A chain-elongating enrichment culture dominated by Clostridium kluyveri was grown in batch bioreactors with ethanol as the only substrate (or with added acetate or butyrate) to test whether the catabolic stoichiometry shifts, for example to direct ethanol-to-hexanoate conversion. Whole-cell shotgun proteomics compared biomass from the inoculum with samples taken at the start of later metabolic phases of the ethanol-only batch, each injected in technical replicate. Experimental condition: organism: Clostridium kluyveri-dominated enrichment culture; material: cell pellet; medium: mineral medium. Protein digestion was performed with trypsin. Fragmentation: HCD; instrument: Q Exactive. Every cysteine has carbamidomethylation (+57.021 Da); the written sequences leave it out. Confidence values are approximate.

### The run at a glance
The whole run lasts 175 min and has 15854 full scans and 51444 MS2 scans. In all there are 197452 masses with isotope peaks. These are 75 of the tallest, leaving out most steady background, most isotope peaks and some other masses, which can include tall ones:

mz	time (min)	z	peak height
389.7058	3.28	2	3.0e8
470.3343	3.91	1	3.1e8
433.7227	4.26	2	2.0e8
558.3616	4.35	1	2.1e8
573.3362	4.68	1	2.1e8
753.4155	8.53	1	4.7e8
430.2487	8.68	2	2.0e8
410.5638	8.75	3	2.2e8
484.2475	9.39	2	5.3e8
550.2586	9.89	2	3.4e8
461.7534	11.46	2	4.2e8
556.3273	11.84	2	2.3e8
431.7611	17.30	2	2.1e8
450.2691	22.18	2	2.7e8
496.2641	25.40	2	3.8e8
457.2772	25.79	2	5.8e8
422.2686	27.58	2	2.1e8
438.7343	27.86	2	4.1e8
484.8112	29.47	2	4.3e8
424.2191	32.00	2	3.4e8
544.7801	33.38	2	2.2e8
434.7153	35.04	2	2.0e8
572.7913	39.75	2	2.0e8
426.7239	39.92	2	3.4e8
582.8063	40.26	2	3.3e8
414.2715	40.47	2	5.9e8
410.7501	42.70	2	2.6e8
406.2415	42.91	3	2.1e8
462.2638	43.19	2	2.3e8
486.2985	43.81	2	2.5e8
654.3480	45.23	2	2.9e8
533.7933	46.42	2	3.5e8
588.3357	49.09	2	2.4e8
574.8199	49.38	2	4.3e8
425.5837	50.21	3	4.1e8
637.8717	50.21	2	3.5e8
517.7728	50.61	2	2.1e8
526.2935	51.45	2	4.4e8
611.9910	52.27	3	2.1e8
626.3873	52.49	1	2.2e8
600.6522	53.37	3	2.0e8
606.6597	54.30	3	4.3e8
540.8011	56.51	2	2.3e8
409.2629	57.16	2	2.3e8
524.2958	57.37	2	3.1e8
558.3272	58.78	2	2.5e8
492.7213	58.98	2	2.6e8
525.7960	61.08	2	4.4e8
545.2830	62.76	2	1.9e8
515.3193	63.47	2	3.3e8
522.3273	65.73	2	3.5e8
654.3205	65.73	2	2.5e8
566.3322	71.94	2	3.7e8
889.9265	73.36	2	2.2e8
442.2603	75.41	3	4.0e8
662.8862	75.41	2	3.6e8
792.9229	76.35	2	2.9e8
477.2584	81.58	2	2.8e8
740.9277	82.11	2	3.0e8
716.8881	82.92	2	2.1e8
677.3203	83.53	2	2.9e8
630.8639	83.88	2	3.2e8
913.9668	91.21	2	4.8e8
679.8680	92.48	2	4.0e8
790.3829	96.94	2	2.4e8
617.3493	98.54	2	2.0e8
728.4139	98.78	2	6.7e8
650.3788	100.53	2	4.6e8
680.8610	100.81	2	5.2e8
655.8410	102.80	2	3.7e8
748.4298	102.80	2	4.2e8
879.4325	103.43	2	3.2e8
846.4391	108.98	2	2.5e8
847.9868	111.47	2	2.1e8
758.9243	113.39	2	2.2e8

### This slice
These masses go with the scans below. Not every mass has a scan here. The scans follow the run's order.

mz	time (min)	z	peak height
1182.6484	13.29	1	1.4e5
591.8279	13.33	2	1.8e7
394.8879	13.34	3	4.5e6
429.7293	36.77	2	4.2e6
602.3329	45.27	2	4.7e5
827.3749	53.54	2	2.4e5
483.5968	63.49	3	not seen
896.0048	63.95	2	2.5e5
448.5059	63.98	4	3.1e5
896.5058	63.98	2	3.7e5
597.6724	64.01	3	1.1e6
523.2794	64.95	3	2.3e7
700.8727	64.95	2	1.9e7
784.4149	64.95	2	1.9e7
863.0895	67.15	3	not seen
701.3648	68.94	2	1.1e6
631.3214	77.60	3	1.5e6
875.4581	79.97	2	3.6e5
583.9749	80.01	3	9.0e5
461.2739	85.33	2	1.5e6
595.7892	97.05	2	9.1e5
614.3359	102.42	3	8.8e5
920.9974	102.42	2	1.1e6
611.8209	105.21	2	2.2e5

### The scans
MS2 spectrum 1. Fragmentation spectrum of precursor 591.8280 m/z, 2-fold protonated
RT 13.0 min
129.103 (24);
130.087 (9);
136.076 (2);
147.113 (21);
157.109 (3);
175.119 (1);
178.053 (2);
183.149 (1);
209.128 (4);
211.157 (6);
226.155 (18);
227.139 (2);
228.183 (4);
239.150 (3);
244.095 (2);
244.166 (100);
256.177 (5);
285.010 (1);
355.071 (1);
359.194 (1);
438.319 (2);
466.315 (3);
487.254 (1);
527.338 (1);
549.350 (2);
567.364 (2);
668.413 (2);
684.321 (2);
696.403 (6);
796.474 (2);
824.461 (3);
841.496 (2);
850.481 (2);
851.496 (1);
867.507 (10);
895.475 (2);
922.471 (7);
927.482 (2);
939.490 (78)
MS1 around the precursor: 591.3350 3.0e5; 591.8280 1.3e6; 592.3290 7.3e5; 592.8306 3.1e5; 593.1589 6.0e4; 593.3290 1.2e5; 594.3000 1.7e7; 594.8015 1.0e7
Leading candidate: RVPITEQDPK - confident, 99%
Explained peaks: 147.11 (y1), 244.17 (y2), 359.19 (y3), 487.25 (y4), 927.48 (y8), 256.18 (b2), 466.32 (b4), 567.36 (b5), 696.40 (b6), 824.46 (b7), 939.49 (b8), 129.10 (y1-H2O), 130.09 (y1-NH3), 226.16 (y2-H2O), 227.14 (y2-NH3), 239.15 (b2-NH3), 549.35 (b5-H2O), 922.47 (b8-NH3), 228.18 (a2), 438.32 (a4), 668.41 (a6), 796.47 (a7), 244.10 (internal-QD), 684.32 (internal-PITEQD)

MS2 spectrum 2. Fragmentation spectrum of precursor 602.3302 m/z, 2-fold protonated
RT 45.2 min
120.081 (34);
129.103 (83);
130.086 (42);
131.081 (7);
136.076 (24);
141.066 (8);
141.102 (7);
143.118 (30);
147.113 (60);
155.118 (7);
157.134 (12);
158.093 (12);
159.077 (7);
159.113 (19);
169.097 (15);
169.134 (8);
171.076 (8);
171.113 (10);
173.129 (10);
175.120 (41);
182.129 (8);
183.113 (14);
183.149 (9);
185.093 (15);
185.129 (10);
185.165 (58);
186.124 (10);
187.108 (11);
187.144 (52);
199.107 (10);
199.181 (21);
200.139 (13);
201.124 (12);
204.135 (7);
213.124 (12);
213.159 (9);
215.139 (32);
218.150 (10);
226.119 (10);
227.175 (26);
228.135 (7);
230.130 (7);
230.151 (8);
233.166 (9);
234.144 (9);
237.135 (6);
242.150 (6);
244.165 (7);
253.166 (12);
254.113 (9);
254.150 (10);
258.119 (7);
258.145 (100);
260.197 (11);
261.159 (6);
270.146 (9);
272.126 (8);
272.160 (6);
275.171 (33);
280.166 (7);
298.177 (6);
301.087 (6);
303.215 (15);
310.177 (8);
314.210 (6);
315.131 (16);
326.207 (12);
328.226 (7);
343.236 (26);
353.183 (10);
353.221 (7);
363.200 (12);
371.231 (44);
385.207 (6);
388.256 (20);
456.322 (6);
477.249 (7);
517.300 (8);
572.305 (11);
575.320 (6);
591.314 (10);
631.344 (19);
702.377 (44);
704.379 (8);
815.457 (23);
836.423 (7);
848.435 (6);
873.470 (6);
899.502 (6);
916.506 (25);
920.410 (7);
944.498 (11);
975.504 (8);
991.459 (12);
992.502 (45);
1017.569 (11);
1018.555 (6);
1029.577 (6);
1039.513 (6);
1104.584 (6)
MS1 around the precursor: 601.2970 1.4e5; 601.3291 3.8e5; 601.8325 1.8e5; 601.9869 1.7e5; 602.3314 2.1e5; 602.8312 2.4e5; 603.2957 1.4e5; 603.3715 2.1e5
Leading candidate: VSTTLANEIGAK - confident, 99%
Explained peaks: 147.11 (y1), 218.15 (y2), 275.17 (y3), 388.26 (y4), 517.30 (y5), 631.34 (y6), 702.38 (y7), 815.46 (y8), 916.51 (y9), 1017.57 (y10), 1104.58 (y11), 187.11 (b2), 129.10 (y1-H2O), 130.09 (y1-NH3), 200.14 (y2-H2O), 201.12 (y2-NH3), 258.15 (y3-NH3), 371.23 (y4-NH3), 169.10 (b2-H2O), 270.15 (b3-H2O), 159.11 (a2), 242.15 (internal-IGA), 315.13 (internal-ANE)

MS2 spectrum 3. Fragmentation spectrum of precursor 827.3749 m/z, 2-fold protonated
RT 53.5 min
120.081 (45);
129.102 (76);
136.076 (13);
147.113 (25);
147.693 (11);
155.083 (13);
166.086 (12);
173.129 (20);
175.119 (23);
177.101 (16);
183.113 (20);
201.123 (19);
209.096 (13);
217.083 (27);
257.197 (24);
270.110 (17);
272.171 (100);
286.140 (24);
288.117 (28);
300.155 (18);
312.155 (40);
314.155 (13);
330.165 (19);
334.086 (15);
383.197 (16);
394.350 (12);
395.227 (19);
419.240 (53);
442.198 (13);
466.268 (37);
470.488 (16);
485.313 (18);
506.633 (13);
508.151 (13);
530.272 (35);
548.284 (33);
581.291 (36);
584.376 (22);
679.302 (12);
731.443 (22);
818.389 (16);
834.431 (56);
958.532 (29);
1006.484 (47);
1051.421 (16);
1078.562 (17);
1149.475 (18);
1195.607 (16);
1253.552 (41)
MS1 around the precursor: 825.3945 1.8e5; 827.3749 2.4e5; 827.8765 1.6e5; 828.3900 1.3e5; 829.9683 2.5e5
Leading candidate: LSEASCGDGPVDATFK - confident, 99%
Explained peaks: 147.11 (y1), 395.23 (y3), 466.27 (y4), 581.29 (y5), 834.43 (y8), 1006.48 (y10), 1253.55 (y12), 201.12 (b2), 330.17 (b3), 129.10 (y1-H2O), 1149.48 (y11-NH3), 183.11 (b2-H2O), 312.16 (b3-H2O), 383.20 (b4-H2O), 173.13 (a2), 270.11 (internal-DGP), 286.14 (internal-VDA), 288.12 (internal-SEA), 120.08 (imm(F))

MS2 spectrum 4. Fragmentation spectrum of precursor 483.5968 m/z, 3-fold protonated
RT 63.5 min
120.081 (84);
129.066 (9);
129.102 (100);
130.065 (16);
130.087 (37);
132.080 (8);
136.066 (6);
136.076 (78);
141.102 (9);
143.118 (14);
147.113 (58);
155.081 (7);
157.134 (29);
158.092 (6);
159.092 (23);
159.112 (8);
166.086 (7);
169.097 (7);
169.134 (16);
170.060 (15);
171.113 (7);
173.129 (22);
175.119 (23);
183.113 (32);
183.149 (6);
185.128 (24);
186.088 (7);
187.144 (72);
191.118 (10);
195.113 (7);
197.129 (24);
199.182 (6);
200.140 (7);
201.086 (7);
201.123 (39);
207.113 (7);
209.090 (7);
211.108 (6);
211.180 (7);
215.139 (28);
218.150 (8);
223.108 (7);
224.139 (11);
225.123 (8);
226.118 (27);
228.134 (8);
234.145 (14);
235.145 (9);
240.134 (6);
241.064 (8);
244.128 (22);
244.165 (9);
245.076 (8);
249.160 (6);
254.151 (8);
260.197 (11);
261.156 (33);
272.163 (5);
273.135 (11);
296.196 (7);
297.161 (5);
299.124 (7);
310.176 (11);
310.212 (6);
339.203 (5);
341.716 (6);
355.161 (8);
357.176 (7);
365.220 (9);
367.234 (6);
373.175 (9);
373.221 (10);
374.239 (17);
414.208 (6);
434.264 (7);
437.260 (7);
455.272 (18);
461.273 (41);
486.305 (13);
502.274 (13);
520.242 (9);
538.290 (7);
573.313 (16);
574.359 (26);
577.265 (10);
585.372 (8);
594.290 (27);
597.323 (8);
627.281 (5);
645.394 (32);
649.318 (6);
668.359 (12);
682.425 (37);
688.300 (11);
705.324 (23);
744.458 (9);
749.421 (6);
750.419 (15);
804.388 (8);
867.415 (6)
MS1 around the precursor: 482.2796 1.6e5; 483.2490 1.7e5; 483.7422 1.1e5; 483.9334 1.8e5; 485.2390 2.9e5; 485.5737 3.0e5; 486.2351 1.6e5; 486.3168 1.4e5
Leading candidate: KDEFGQVALSLNK - confident, 99%
Explained peaks: 147.11 (y1), 261.16 (y2), 374.24 (y3), 461.27 (y4), 574.36 (y5), 645.39 (y6), 744.46 (y7), 244.13 (b2), 373.18 (b3), 520.24 (b4), 577.27 (b5), 705.32 (b6), 804.39 (b7), 129.10 (y1-H2O), 130.09 (y1-NH3), 226.12 (b2-H2O), 355.16 (b3-H2O), 688.30 (b6-NH3), 254.15 (internal-ALS-H2O), 272.16 (internal-ALS), 120.08 (imm(F))

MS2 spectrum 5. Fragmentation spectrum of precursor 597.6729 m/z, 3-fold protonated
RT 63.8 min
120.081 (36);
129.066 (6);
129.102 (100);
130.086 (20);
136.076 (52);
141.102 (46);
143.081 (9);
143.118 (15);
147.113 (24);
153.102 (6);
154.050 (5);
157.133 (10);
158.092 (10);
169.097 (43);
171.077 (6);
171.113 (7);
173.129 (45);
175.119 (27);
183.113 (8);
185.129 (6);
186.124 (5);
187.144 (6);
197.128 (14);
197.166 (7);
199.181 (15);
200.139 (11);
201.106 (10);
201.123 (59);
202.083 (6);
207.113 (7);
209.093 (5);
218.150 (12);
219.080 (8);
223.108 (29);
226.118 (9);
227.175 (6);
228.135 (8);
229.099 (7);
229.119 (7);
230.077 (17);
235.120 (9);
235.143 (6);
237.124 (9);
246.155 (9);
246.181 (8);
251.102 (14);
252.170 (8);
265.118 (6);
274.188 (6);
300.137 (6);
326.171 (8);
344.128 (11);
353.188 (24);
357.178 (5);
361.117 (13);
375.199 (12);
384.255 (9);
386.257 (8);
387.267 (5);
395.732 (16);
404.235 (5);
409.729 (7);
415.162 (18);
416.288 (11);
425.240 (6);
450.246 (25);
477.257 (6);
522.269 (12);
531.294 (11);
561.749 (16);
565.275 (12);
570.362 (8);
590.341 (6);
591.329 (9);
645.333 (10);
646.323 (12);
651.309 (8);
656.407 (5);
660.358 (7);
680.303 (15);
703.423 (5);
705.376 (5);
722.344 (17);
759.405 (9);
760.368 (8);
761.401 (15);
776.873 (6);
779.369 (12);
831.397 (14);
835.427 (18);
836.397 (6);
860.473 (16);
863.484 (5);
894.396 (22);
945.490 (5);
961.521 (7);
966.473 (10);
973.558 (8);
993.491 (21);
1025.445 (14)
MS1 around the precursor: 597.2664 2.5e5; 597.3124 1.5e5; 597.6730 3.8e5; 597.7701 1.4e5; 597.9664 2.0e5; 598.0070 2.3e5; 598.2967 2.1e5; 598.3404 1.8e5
Leading candidate: DIKPHNILVTEDGIVK - confident, 99%
Explained peaks: 147.11 (y1), 246.18 (y2), 416.29 (y4), 660.36 (y6), 761.40 (y7), 860.47 (y8), 973.56 (y9), 229.12 (b2), 591.33 (b5), 705.38 (b6), 353.19 (b6++), 409.73 (b7++), 129.10 (y1-H2O), 130.09 (y1-NH3), 201.12 (a2)

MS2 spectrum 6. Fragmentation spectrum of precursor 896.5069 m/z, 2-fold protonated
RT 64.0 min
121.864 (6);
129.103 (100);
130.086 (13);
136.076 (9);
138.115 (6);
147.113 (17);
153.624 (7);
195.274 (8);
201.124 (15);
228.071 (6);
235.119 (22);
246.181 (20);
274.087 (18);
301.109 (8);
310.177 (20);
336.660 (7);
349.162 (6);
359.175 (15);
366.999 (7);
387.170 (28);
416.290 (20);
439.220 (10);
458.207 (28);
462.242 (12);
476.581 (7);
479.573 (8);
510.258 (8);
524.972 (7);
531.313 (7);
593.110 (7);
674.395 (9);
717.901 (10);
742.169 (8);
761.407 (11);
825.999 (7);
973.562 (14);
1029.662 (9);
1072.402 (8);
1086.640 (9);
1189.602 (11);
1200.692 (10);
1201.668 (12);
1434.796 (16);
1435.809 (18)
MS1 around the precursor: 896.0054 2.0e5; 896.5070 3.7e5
Leading candidate: DIKPHNILVTEDGIVK selected as M+1 - confident, 99%
Explained peaks: 147.11 (y1), 246.18 (y2), 416.29 (y4), 531.31 (y5), 761.41 (y7), 973.56 (y9), 1086.64 (y10), 1200.69 (y11), 1434.80 (y13), 717.90 (y13++), 129.10 (y1-H2O), 130.09 (y1-NH3), 201.12 (a2), 349.16 (internal-PHN), 674.40 (internal-PHNILV), 1435.81 (y13 13C)

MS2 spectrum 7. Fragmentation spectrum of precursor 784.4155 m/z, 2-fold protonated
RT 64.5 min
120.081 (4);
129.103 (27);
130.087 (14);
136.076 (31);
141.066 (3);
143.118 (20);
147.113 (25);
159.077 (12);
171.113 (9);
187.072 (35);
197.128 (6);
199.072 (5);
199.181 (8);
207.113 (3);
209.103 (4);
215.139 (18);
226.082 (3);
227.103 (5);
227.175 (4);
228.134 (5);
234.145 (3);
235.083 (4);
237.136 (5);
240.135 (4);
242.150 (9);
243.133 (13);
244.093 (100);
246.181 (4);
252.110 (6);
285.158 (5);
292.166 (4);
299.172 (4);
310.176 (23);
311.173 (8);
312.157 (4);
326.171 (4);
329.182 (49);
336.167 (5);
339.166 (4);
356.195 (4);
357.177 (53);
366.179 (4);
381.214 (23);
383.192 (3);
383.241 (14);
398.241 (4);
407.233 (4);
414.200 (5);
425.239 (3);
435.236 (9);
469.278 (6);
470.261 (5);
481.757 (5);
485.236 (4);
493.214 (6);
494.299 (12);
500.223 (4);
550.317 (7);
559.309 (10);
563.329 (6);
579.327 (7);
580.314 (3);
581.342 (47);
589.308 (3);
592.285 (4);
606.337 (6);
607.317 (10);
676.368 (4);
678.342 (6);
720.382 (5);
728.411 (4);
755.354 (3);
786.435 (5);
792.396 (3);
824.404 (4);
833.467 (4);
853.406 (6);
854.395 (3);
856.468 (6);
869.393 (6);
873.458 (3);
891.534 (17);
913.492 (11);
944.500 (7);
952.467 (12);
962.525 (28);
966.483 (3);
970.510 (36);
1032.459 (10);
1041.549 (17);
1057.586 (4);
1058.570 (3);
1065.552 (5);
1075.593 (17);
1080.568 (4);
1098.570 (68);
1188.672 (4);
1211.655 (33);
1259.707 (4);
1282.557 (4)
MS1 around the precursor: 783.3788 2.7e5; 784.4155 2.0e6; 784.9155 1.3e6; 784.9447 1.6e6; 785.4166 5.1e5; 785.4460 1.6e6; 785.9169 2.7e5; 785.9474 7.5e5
Leading candidate: DAGIIGAGGAGFPTHVK - confident, 99%
Explained peaks: 147.11 (y1), 246.18 (y2), 383.24 (y3), 581.34 (y5), 728.41 (y6), 856.47 (y8), 913.49 (y9), 970.51 (y10), 1041.55 (y11), 1098.57 (y12), 1211.66 (y13), 606.34 (y13++), 187.07 (b2), 244.09 (b3), 357.18 (b4), 470.26 (b5), 129.10 (y1-H2O), 130.09 (y1-NH3), 563.33 (y5-H2O), 1080.57 (y12-H2O), 226.08 (b3-H2O), 339.17 (b4-H2O), 580.31 (b7-H2O), 159.08 (a2), 329.18 (a4), 143.12 (internal-GI-CO), 171.11 (internal-GI), 199.18 (internal-II-CO), 227.18 (internal-II), 237.14 (internal-HV), 242.15 (internal-AGI), 299.17 (internal-IGAG), 336.17 (internal-PTH), 435.24 (internal-PTHV), 120.08 (imm(F))

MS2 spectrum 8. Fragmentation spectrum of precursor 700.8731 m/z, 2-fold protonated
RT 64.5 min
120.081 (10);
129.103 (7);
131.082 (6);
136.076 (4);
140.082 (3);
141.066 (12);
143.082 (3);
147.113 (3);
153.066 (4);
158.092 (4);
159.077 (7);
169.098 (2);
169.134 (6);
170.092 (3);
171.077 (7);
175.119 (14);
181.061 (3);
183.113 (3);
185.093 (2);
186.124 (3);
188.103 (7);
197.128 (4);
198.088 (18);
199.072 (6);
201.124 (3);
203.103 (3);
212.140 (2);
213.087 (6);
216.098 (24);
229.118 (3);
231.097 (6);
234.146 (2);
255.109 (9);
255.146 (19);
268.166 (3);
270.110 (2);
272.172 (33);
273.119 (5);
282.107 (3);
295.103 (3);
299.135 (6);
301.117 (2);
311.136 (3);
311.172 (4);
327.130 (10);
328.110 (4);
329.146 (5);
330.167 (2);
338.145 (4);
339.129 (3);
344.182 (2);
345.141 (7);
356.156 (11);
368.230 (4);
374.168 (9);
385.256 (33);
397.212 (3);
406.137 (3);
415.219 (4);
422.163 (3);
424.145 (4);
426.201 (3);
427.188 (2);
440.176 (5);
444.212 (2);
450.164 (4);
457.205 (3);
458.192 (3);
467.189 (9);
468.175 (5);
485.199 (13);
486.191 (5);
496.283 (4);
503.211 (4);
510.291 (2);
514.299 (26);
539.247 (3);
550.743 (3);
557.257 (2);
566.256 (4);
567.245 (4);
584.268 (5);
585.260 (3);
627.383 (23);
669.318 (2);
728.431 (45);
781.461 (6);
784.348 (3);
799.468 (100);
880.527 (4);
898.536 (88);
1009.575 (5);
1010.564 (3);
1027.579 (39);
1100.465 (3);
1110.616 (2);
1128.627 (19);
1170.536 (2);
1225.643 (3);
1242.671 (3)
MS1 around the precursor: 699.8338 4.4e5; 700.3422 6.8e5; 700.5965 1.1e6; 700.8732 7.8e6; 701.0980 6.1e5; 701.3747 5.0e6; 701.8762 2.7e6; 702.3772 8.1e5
Leading candidate: GTNTEVATIELPR - confident, 99%
Explained peaks: 175.12 (y1), 272.17 (y2), 385.26 (y3), 514.30 (y4), 627.38 (y5), 728.43 (y6), 799.47 (y7), 898.54 (y8), 1027.58 (y9), 1128.63 (y10), 1242.67 (y11), 159.08 (b2), 273.12 (b3), 374.17 (b4), 503.21 (b5), 158.09 (y1-NH3), 255.15 (y2-NH3), 368.23 (y3-NH3), 496.28 (y4-H2O), 781.46 (y7-H2O), 880.53 (y8-H2O), 1009.58 (y9-H2O), 1110.62 (y10-H2O), 1225.64 (y11-NH3), 141.07 (b2-H2O), 255.11 (b3-H2O), 356.16 (b4-H2O), 485.20 (b5-H2O), 584.27 (b6-H2O), 131.08 (a2), 188.10 (internal-TN-CO), 198.09 (internal-TN-H2O), 201.12 (internal-EV-CO), 203.10 (internal-TE-CO), 213.09 (internal-TE-H2O), 216.10 (internal-TN), 229.12 (internal-EV), 231.10 (internal-TE), 327.13 (internal-NTE-H2O), 330.17 (internal-TEV), 344.18 (internal-TIE), 345.14 (internal-NTE), 415.22 (internal-ATIE), 444.21 (internal-NTEV)

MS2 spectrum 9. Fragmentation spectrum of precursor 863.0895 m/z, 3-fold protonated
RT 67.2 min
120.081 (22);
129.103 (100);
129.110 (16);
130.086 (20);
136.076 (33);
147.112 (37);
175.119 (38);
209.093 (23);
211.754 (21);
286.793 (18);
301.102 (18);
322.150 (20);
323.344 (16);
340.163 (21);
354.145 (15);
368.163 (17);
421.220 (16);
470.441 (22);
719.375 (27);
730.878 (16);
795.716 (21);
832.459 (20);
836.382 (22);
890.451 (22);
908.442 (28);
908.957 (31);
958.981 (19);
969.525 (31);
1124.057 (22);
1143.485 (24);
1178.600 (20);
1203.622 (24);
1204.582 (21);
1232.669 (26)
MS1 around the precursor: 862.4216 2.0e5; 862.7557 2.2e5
Leading candidate: TTHSELTPEEKEFSHIESNTIR selected as M+2 - probable, 90%
Explained peaks: 175.12 (y1), 719.38 (y6), 832.46 (y7), 969.53 (y8), 1203.62 (y10), 730.88 (y12++), 908.44 (y15++), 958.98 (y16++), 340.16 (b3), 322.15 (b3-H2O), 354.15 (internal-HSE), 120.08 (imm(F))

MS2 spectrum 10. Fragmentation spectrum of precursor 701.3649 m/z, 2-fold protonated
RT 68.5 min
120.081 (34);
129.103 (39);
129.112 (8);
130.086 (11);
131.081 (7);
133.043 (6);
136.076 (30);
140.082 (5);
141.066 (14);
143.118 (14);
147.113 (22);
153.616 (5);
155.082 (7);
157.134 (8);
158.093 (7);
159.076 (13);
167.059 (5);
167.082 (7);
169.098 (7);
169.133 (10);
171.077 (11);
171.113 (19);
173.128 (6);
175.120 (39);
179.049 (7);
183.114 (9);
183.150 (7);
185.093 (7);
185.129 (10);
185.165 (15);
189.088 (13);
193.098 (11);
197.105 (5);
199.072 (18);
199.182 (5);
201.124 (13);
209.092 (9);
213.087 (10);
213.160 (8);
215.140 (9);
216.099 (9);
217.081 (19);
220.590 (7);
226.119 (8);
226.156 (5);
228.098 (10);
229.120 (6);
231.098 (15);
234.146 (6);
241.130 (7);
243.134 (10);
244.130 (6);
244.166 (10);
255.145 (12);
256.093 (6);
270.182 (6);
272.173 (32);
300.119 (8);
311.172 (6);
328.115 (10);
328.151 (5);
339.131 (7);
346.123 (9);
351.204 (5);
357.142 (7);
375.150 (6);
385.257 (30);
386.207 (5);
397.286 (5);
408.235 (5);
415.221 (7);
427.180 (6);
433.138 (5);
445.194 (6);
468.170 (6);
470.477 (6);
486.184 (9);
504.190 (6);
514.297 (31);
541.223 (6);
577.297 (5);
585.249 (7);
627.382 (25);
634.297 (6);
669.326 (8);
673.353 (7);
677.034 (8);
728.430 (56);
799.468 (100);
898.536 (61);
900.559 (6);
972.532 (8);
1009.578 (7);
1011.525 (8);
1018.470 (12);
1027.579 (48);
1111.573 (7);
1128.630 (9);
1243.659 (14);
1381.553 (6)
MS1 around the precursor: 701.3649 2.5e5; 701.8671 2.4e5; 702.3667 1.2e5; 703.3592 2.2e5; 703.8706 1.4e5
Against scan 8, this peptide measures about 0.98 Da heavier. Recurring here: that scan's y3, y4, y5, y6, y7, y8, y9 and y10. Moved by the same mass: that scan's b4 to 375.15, b5 to 504.19, y11 to 1243.66.
Leading candidate: GTN[Deamidated]TEVATIELPR - confident, 99%
Explained peaks: 175.12 (y1), 272.17 (y2), 385.26 (y3), 514.30 (y4), 627.38 (y5), 728.43 (y6), 799.47 (y7), 898.54 (y8), 1027.58 (y9), 1128.63 (y10), 1243.66 (y11), 159.08 (b2), 375.15 (b4), 504.19 (b5), 158.09 (y1-NH3), 255.15 (y2-NH3), 1009.58 (y9-H2O), 141.07 (b2-H2O), 256.09 (b3-H2O), 357.14 (b4-H2O), 486.18 (b5-H2O), 585.25 (b6-H2O), 131.08 (a2), 143.12 (internal-VA-CO), 171.11 (internal-VA), 189.09 (internal-TN[Deamidated]-CO), 199.07 (internal-TN[Deamidated]-H2O), 201.12 (internal-EV-CO), 213.09 (internal-TE-H2O), 215.14 (internal-TI), 217.08 (internal-TN[Deamidated]), 229.12 (internal-EV), 231.10 (internal-TE), 243.13 (internal-IE), 328.12 (internal-N[Deamidated]TE-H2O), 346.12 (internal-N[Deamidated]TE), 415.22 (internal-ATIE), 445.19 (internal-N[Deamidated]TEV), 129.11 (imm(R))

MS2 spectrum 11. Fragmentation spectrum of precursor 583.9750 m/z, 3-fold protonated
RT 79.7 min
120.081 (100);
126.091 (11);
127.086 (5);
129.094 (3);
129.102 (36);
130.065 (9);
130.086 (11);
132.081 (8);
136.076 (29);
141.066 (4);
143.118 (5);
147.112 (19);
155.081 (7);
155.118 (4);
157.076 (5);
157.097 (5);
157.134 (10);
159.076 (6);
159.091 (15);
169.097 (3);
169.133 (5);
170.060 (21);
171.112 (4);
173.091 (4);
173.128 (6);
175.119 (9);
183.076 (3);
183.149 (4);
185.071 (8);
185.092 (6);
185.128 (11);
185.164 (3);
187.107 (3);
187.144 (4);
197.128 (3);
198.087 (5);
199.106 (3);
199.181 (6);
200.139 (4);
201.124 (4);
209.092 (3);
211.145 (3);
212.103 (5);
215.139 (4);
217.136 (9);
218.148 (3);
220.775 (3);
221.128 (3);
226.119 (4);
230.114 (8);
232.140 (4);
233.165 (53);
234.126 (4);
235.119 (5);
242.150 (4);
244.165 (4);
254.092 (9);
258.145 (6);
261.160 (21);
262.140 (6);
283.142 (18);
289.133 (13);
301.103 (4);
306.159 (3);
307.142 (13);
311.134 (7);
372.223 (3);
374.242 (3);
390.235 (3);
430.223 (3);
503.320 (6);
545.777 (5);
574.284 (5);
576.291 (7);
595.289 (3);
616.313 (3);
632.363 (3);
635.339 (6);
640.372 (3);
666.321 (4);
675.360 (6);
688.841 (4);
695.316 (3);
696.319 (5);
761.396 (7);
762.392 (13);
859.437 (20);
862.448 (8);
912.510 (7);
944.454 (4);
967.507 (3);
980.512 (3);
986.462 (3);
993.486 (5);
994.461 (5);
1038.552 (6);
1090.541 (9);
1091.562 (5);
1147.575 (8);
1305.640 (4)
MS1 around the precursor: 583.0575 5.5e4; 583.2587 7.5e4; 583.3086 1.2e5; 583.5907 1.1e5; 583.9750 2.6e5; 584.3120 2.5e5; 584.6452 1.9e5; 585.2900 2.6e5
Leading candidate: FIIAGTGPMTEELKDK - confident, 99%
Explained peaks: 147.11 (y1), 262.14 (y2), 390.24 (y3), 503.32 (y4), 632.36 (y5), 761.40 (y6), 862.45 (y7), 993.49 (y8), 1090.54 (y9), 545.78 (y9++), 1147.58 (y10), 574.28 (y10++), 1305.64 (y12), 688.84 (y13++), 261.16 (b2), 374.24 (b3), 129.10 (y1-H2O), 130.09 (y1-NH3), 372.22 (y3-H2O), 187.11 (y3-NH3++), 233.17 (a2), 212.10 (internal-AGT-H2O), 230.11 (internal-AGT), 242.15 (internal-IAG), 120.08 (imm(F))

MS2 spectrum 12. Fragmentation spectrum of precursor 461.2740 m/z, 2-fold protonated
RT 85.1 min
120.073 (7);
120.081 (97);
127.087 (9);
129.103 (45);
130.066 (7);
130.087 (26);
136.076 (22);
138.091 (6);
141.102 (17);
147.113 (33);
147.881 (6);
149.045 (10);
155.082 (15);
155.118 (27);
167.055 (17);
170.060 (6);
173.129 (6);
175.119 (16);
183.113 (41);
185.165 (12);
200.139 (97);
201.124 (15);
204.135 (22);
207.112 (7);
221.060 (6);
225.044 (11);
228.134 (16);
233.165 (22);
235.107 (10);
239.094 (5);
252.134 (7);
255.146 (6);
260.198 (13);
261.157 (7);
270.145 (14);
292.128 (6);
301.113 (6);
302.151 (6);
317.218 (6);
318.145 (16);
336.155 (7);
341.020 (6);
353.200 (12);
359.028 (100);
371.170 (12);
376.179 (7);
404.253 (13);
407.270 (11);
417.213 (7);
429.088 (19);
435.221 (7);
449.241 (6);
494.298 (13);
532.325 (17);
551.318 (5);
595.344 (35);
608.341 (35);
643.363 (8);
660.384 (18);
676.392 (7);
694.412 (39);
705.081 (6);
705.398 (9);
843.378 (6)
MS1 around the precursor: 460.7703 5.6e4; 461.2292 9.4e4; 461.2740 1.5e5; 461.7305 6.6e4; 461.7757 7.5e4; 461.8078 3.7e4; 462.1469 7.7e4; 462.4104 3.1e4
Leading candidate: NLVTSFLK - confident, 99%
Explained peaks: 147.11 (y1), 260.20 (y2), 407.27 (y3), 494.30 (y4), 595.34 (y5), 694.41 (y6), 404.25 (y7++), 228.13 (b2), 129.10 (y1-H2O), 130.09 (y1-NH3), 200.14 (a2), 318.15 (internal-TSF-H2O), 336.16 (internal-TSF), 449.24 (internal-TSFL), 120.08 (imm(F))

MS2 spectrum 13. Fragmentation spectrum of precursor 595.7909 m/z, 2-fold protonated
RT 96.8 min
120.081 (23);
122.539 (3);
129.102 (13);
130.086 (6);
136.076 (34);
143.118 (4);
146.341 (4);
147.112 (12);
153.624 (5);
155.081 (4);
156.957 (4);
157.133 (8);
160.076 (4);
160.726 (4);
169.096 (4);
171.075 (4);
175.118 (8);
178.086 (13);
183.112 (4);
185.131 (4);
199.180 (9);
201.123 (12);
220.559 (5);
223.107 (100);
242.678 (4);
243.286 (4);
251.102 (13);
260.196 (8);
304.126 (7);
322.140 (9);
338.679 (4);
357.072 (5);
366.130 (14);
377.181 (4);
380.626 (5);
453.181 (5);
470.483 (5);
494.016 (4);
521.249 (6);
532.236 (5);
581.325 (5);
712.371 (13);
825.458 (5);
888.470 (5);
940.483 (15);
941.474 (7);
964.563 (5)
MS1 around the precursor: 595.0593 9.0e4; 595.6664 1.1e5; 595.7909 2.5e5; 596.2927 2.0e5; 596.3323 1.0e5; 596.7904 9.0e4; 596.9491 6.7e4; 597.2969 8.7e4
Leading candidate: SYDISSFMIK - probable, 85%
Explained peaks: 147.11 (y1), 260.20 (y2), 712.37 (y6), 825.46 (y7), 940.48 (y8), 251.10 (b2), 366.13 (b3), 129.10 (y1-H2O), 130.09 (y1-NH3), 223.11 (a2), 183.11 (internal-IS-H2O), 201.12 (internal-IS), 322.14 (internal-SSF), 453.18 (internal-SSFM), 120.08 (imm(F)), 136.08 (imm(Y))

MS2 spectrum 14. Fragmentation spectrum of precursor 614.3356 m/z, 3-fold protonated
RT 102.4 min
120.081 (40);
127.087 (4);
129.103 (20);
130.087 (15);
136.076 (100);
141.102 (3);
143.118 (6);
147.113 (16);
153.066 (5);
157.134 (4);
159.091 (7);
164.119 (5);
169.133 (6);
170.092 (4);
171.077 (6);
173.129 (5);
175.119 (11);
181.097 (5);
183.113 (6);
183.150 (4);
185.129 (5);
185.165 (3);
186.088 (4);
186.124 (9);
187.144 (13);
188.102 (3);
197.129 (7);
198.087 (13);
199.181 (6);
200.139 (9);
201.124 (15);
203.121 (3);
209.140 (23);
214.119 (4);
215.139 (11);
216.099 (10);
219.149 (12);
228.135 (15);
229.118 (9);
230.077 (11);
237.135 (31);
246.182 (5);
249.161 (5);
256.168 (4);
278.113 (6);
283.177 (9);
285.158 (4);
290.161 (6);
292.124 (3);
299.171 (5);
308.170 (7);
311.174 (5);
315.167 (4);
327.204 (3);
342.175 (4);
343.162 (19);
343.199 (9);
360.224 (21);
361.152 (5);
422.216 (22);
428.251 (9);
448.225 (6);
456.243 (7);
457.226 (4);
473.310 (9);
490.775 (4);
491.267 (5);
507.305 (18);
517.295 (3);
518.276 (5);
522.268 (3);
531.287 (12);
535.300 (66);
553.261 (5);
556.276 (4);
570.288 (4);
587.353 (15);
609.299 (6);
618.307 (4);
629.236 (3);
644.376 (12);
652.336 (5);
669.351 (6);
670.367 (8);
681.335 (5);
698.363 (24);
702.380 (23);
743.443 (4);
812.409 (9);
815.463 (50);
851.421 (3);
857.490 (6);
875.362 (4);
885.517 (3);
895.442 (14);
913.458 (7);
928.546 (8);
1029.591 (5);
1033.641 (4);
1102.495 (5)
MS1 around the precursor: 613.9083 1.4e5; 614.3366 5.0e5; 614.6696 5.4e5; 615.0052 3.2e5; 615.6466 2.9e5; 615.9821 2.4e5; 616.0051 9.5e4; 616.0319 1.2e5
Leading candidate: HVANLYNTILDNINVK - confident, 99%
Explained peaks: 147.11 (y1), 246.18 (y2), 360.22 (y3), 473.31 (y4), 587.35 (y5), 702.38 (y6), 815.46 (y7), 928.55 (y8), 1029.59 (y9), 237.14 (b2), 308.17 (b3), 422.22 (b4), 535.30 (b5), 698.36 (b6), 812.41 (b7), 913.46 (b8), 457.23 (b8++), 129.10 (y1-H2O), 130.09 (y1-NH3), 343.20 (y3-NH3), 290.16 (b3-H2O), 517.30 (b5-H2O), 518.28 (b5-NH3), 681.34 (b6-NH3), 895.44 (b8-H2O), 448.23 (b8-H2O++), 209.14 (a2), 507.31 (a5), 670.37 (a6), 186.09 (internal-AN), 186.12 (internal-NV-CO), 187.14 (internal-TI-CO), 188.10 (internal-NT-CO), 197.13 (internal-TI-H2O), 198.09 (internal-NT-H2O), 200.14 (internal-NL-CO), 201.12 (internal-LD-CO), 214.12 (internal-NV), 215.14 (internal-TI), 216.10 (internal-NT), 228.14 (internal-NL), 229.12 (internal-LD), 230.08 (internal-DN), 278.11 (internal-YN), 285.16 (internal-VAN), 299.17 (internal-ANL), 327.20 (internal-INV), 342.18 (internal-NIN), 343.16 (internal-LDN), 456.24 (internal-ILDN), 136.08 (imm(Y))

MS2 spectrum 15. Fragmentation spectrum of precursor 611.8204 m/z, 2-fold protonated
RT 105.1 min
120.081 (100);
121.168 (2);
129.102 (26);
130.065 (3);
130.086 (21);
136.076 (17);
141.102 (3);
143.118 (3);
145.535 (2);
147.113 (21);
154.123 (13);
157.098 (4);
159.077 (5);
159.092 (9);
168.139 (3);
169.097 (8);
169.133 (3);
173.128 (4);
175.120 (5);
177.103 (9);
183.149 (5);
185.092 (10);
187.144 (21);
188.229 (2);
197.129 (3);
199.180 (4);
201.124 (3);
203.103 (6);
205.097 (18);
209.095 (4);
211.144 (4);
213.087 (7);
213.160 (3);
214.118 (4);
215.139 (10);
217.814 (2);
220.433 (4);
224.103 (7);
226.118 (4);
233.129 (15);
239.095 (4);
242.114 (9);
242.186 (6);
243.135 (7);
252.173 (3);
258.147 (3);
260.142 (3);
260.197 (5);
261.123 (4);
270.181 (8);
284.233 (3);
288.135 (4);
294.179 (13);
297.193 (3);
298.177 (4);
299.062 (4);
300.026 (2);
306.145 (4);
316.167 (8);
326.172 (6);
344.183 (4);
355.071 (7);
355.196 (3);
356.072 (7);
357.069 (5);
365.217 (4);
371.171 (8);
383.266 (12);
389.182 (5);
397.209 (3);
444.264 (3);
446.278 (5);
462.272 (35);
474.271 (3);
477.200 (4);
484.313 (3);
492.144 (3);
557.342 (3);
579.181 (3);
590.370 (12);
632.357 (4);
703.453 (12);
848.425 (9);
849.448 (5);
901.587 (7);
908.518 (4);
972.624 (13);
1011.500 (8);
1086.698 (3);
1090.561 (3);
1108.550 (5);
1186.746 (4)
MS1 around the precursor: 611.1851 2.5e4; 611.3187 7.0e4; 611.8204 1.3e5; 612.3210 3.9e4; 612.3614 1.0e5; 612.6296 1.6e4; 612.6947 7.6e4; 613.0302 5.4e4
Leading candidate: LPYTDWWLK selected as M+1 - probable, 95%
Explained peaks: 147.11 (y1), 260.20 (y2), 446.28 (y3), 632.36 (y4), 848.43 (y6), 1011.50 (y7), 1108.55 (y8), 211.14 (b2), 129.10 (y1-H2O), 130.09 (y1-NH3), 242.19 (y2-H2O), 183.15 (a2), 136.08 (imm(Y)), 159.09 (imm(W))

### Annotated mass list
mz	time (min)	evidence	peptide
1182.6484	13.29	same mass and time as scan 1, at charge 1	RVPITEQDPK
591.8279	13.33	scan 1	RVPITEQDPK
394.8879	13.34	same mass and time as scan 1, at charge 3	RVPITEQDPK
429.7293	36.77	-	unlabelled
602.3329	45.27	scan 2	VSTTLANEIGAK
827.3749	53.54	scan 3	LSEASCGDGPVDATFK
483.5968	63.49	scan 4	KDEFGQVALSLNK
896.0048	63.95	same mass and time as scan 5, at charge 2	DIKPHNILVTEDGIVK
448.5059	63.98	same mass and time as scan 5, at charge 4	DIKPHNILVTEDGIVK
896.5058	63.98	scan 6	DIKPHNILVTEDGIVK selected as M+1
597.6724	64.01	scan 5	DIKPHNILVTEDGIVK
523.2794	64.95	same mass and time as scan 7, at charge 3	DAGIIGAGGAGFPTHVK
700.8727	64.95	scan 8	GTNTEVATIELPR
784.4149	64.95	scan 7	DAGIIGAGGAGFPTHVK
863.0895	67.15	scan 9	TTHSELTPEEKEFSHIESNTIR selected as M+2
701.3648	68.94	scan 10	GTN[Deamidated]TEVATIELPR
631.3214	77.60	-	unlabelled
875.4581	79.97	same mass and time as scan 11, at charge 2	FIIAGTGPMTEELKDK
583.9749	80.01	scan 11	FIIAGTGPMTEELKDK
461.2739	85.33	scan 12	NLVTSFLK
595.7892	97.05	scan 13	SYDISSFMIK
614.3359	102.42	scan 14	HVANLYNTILDNINVK
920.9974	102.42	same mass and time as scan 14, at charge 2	HVANLYNTILDNINVK
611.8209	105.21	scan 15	LPYTDWWLK selected as M+1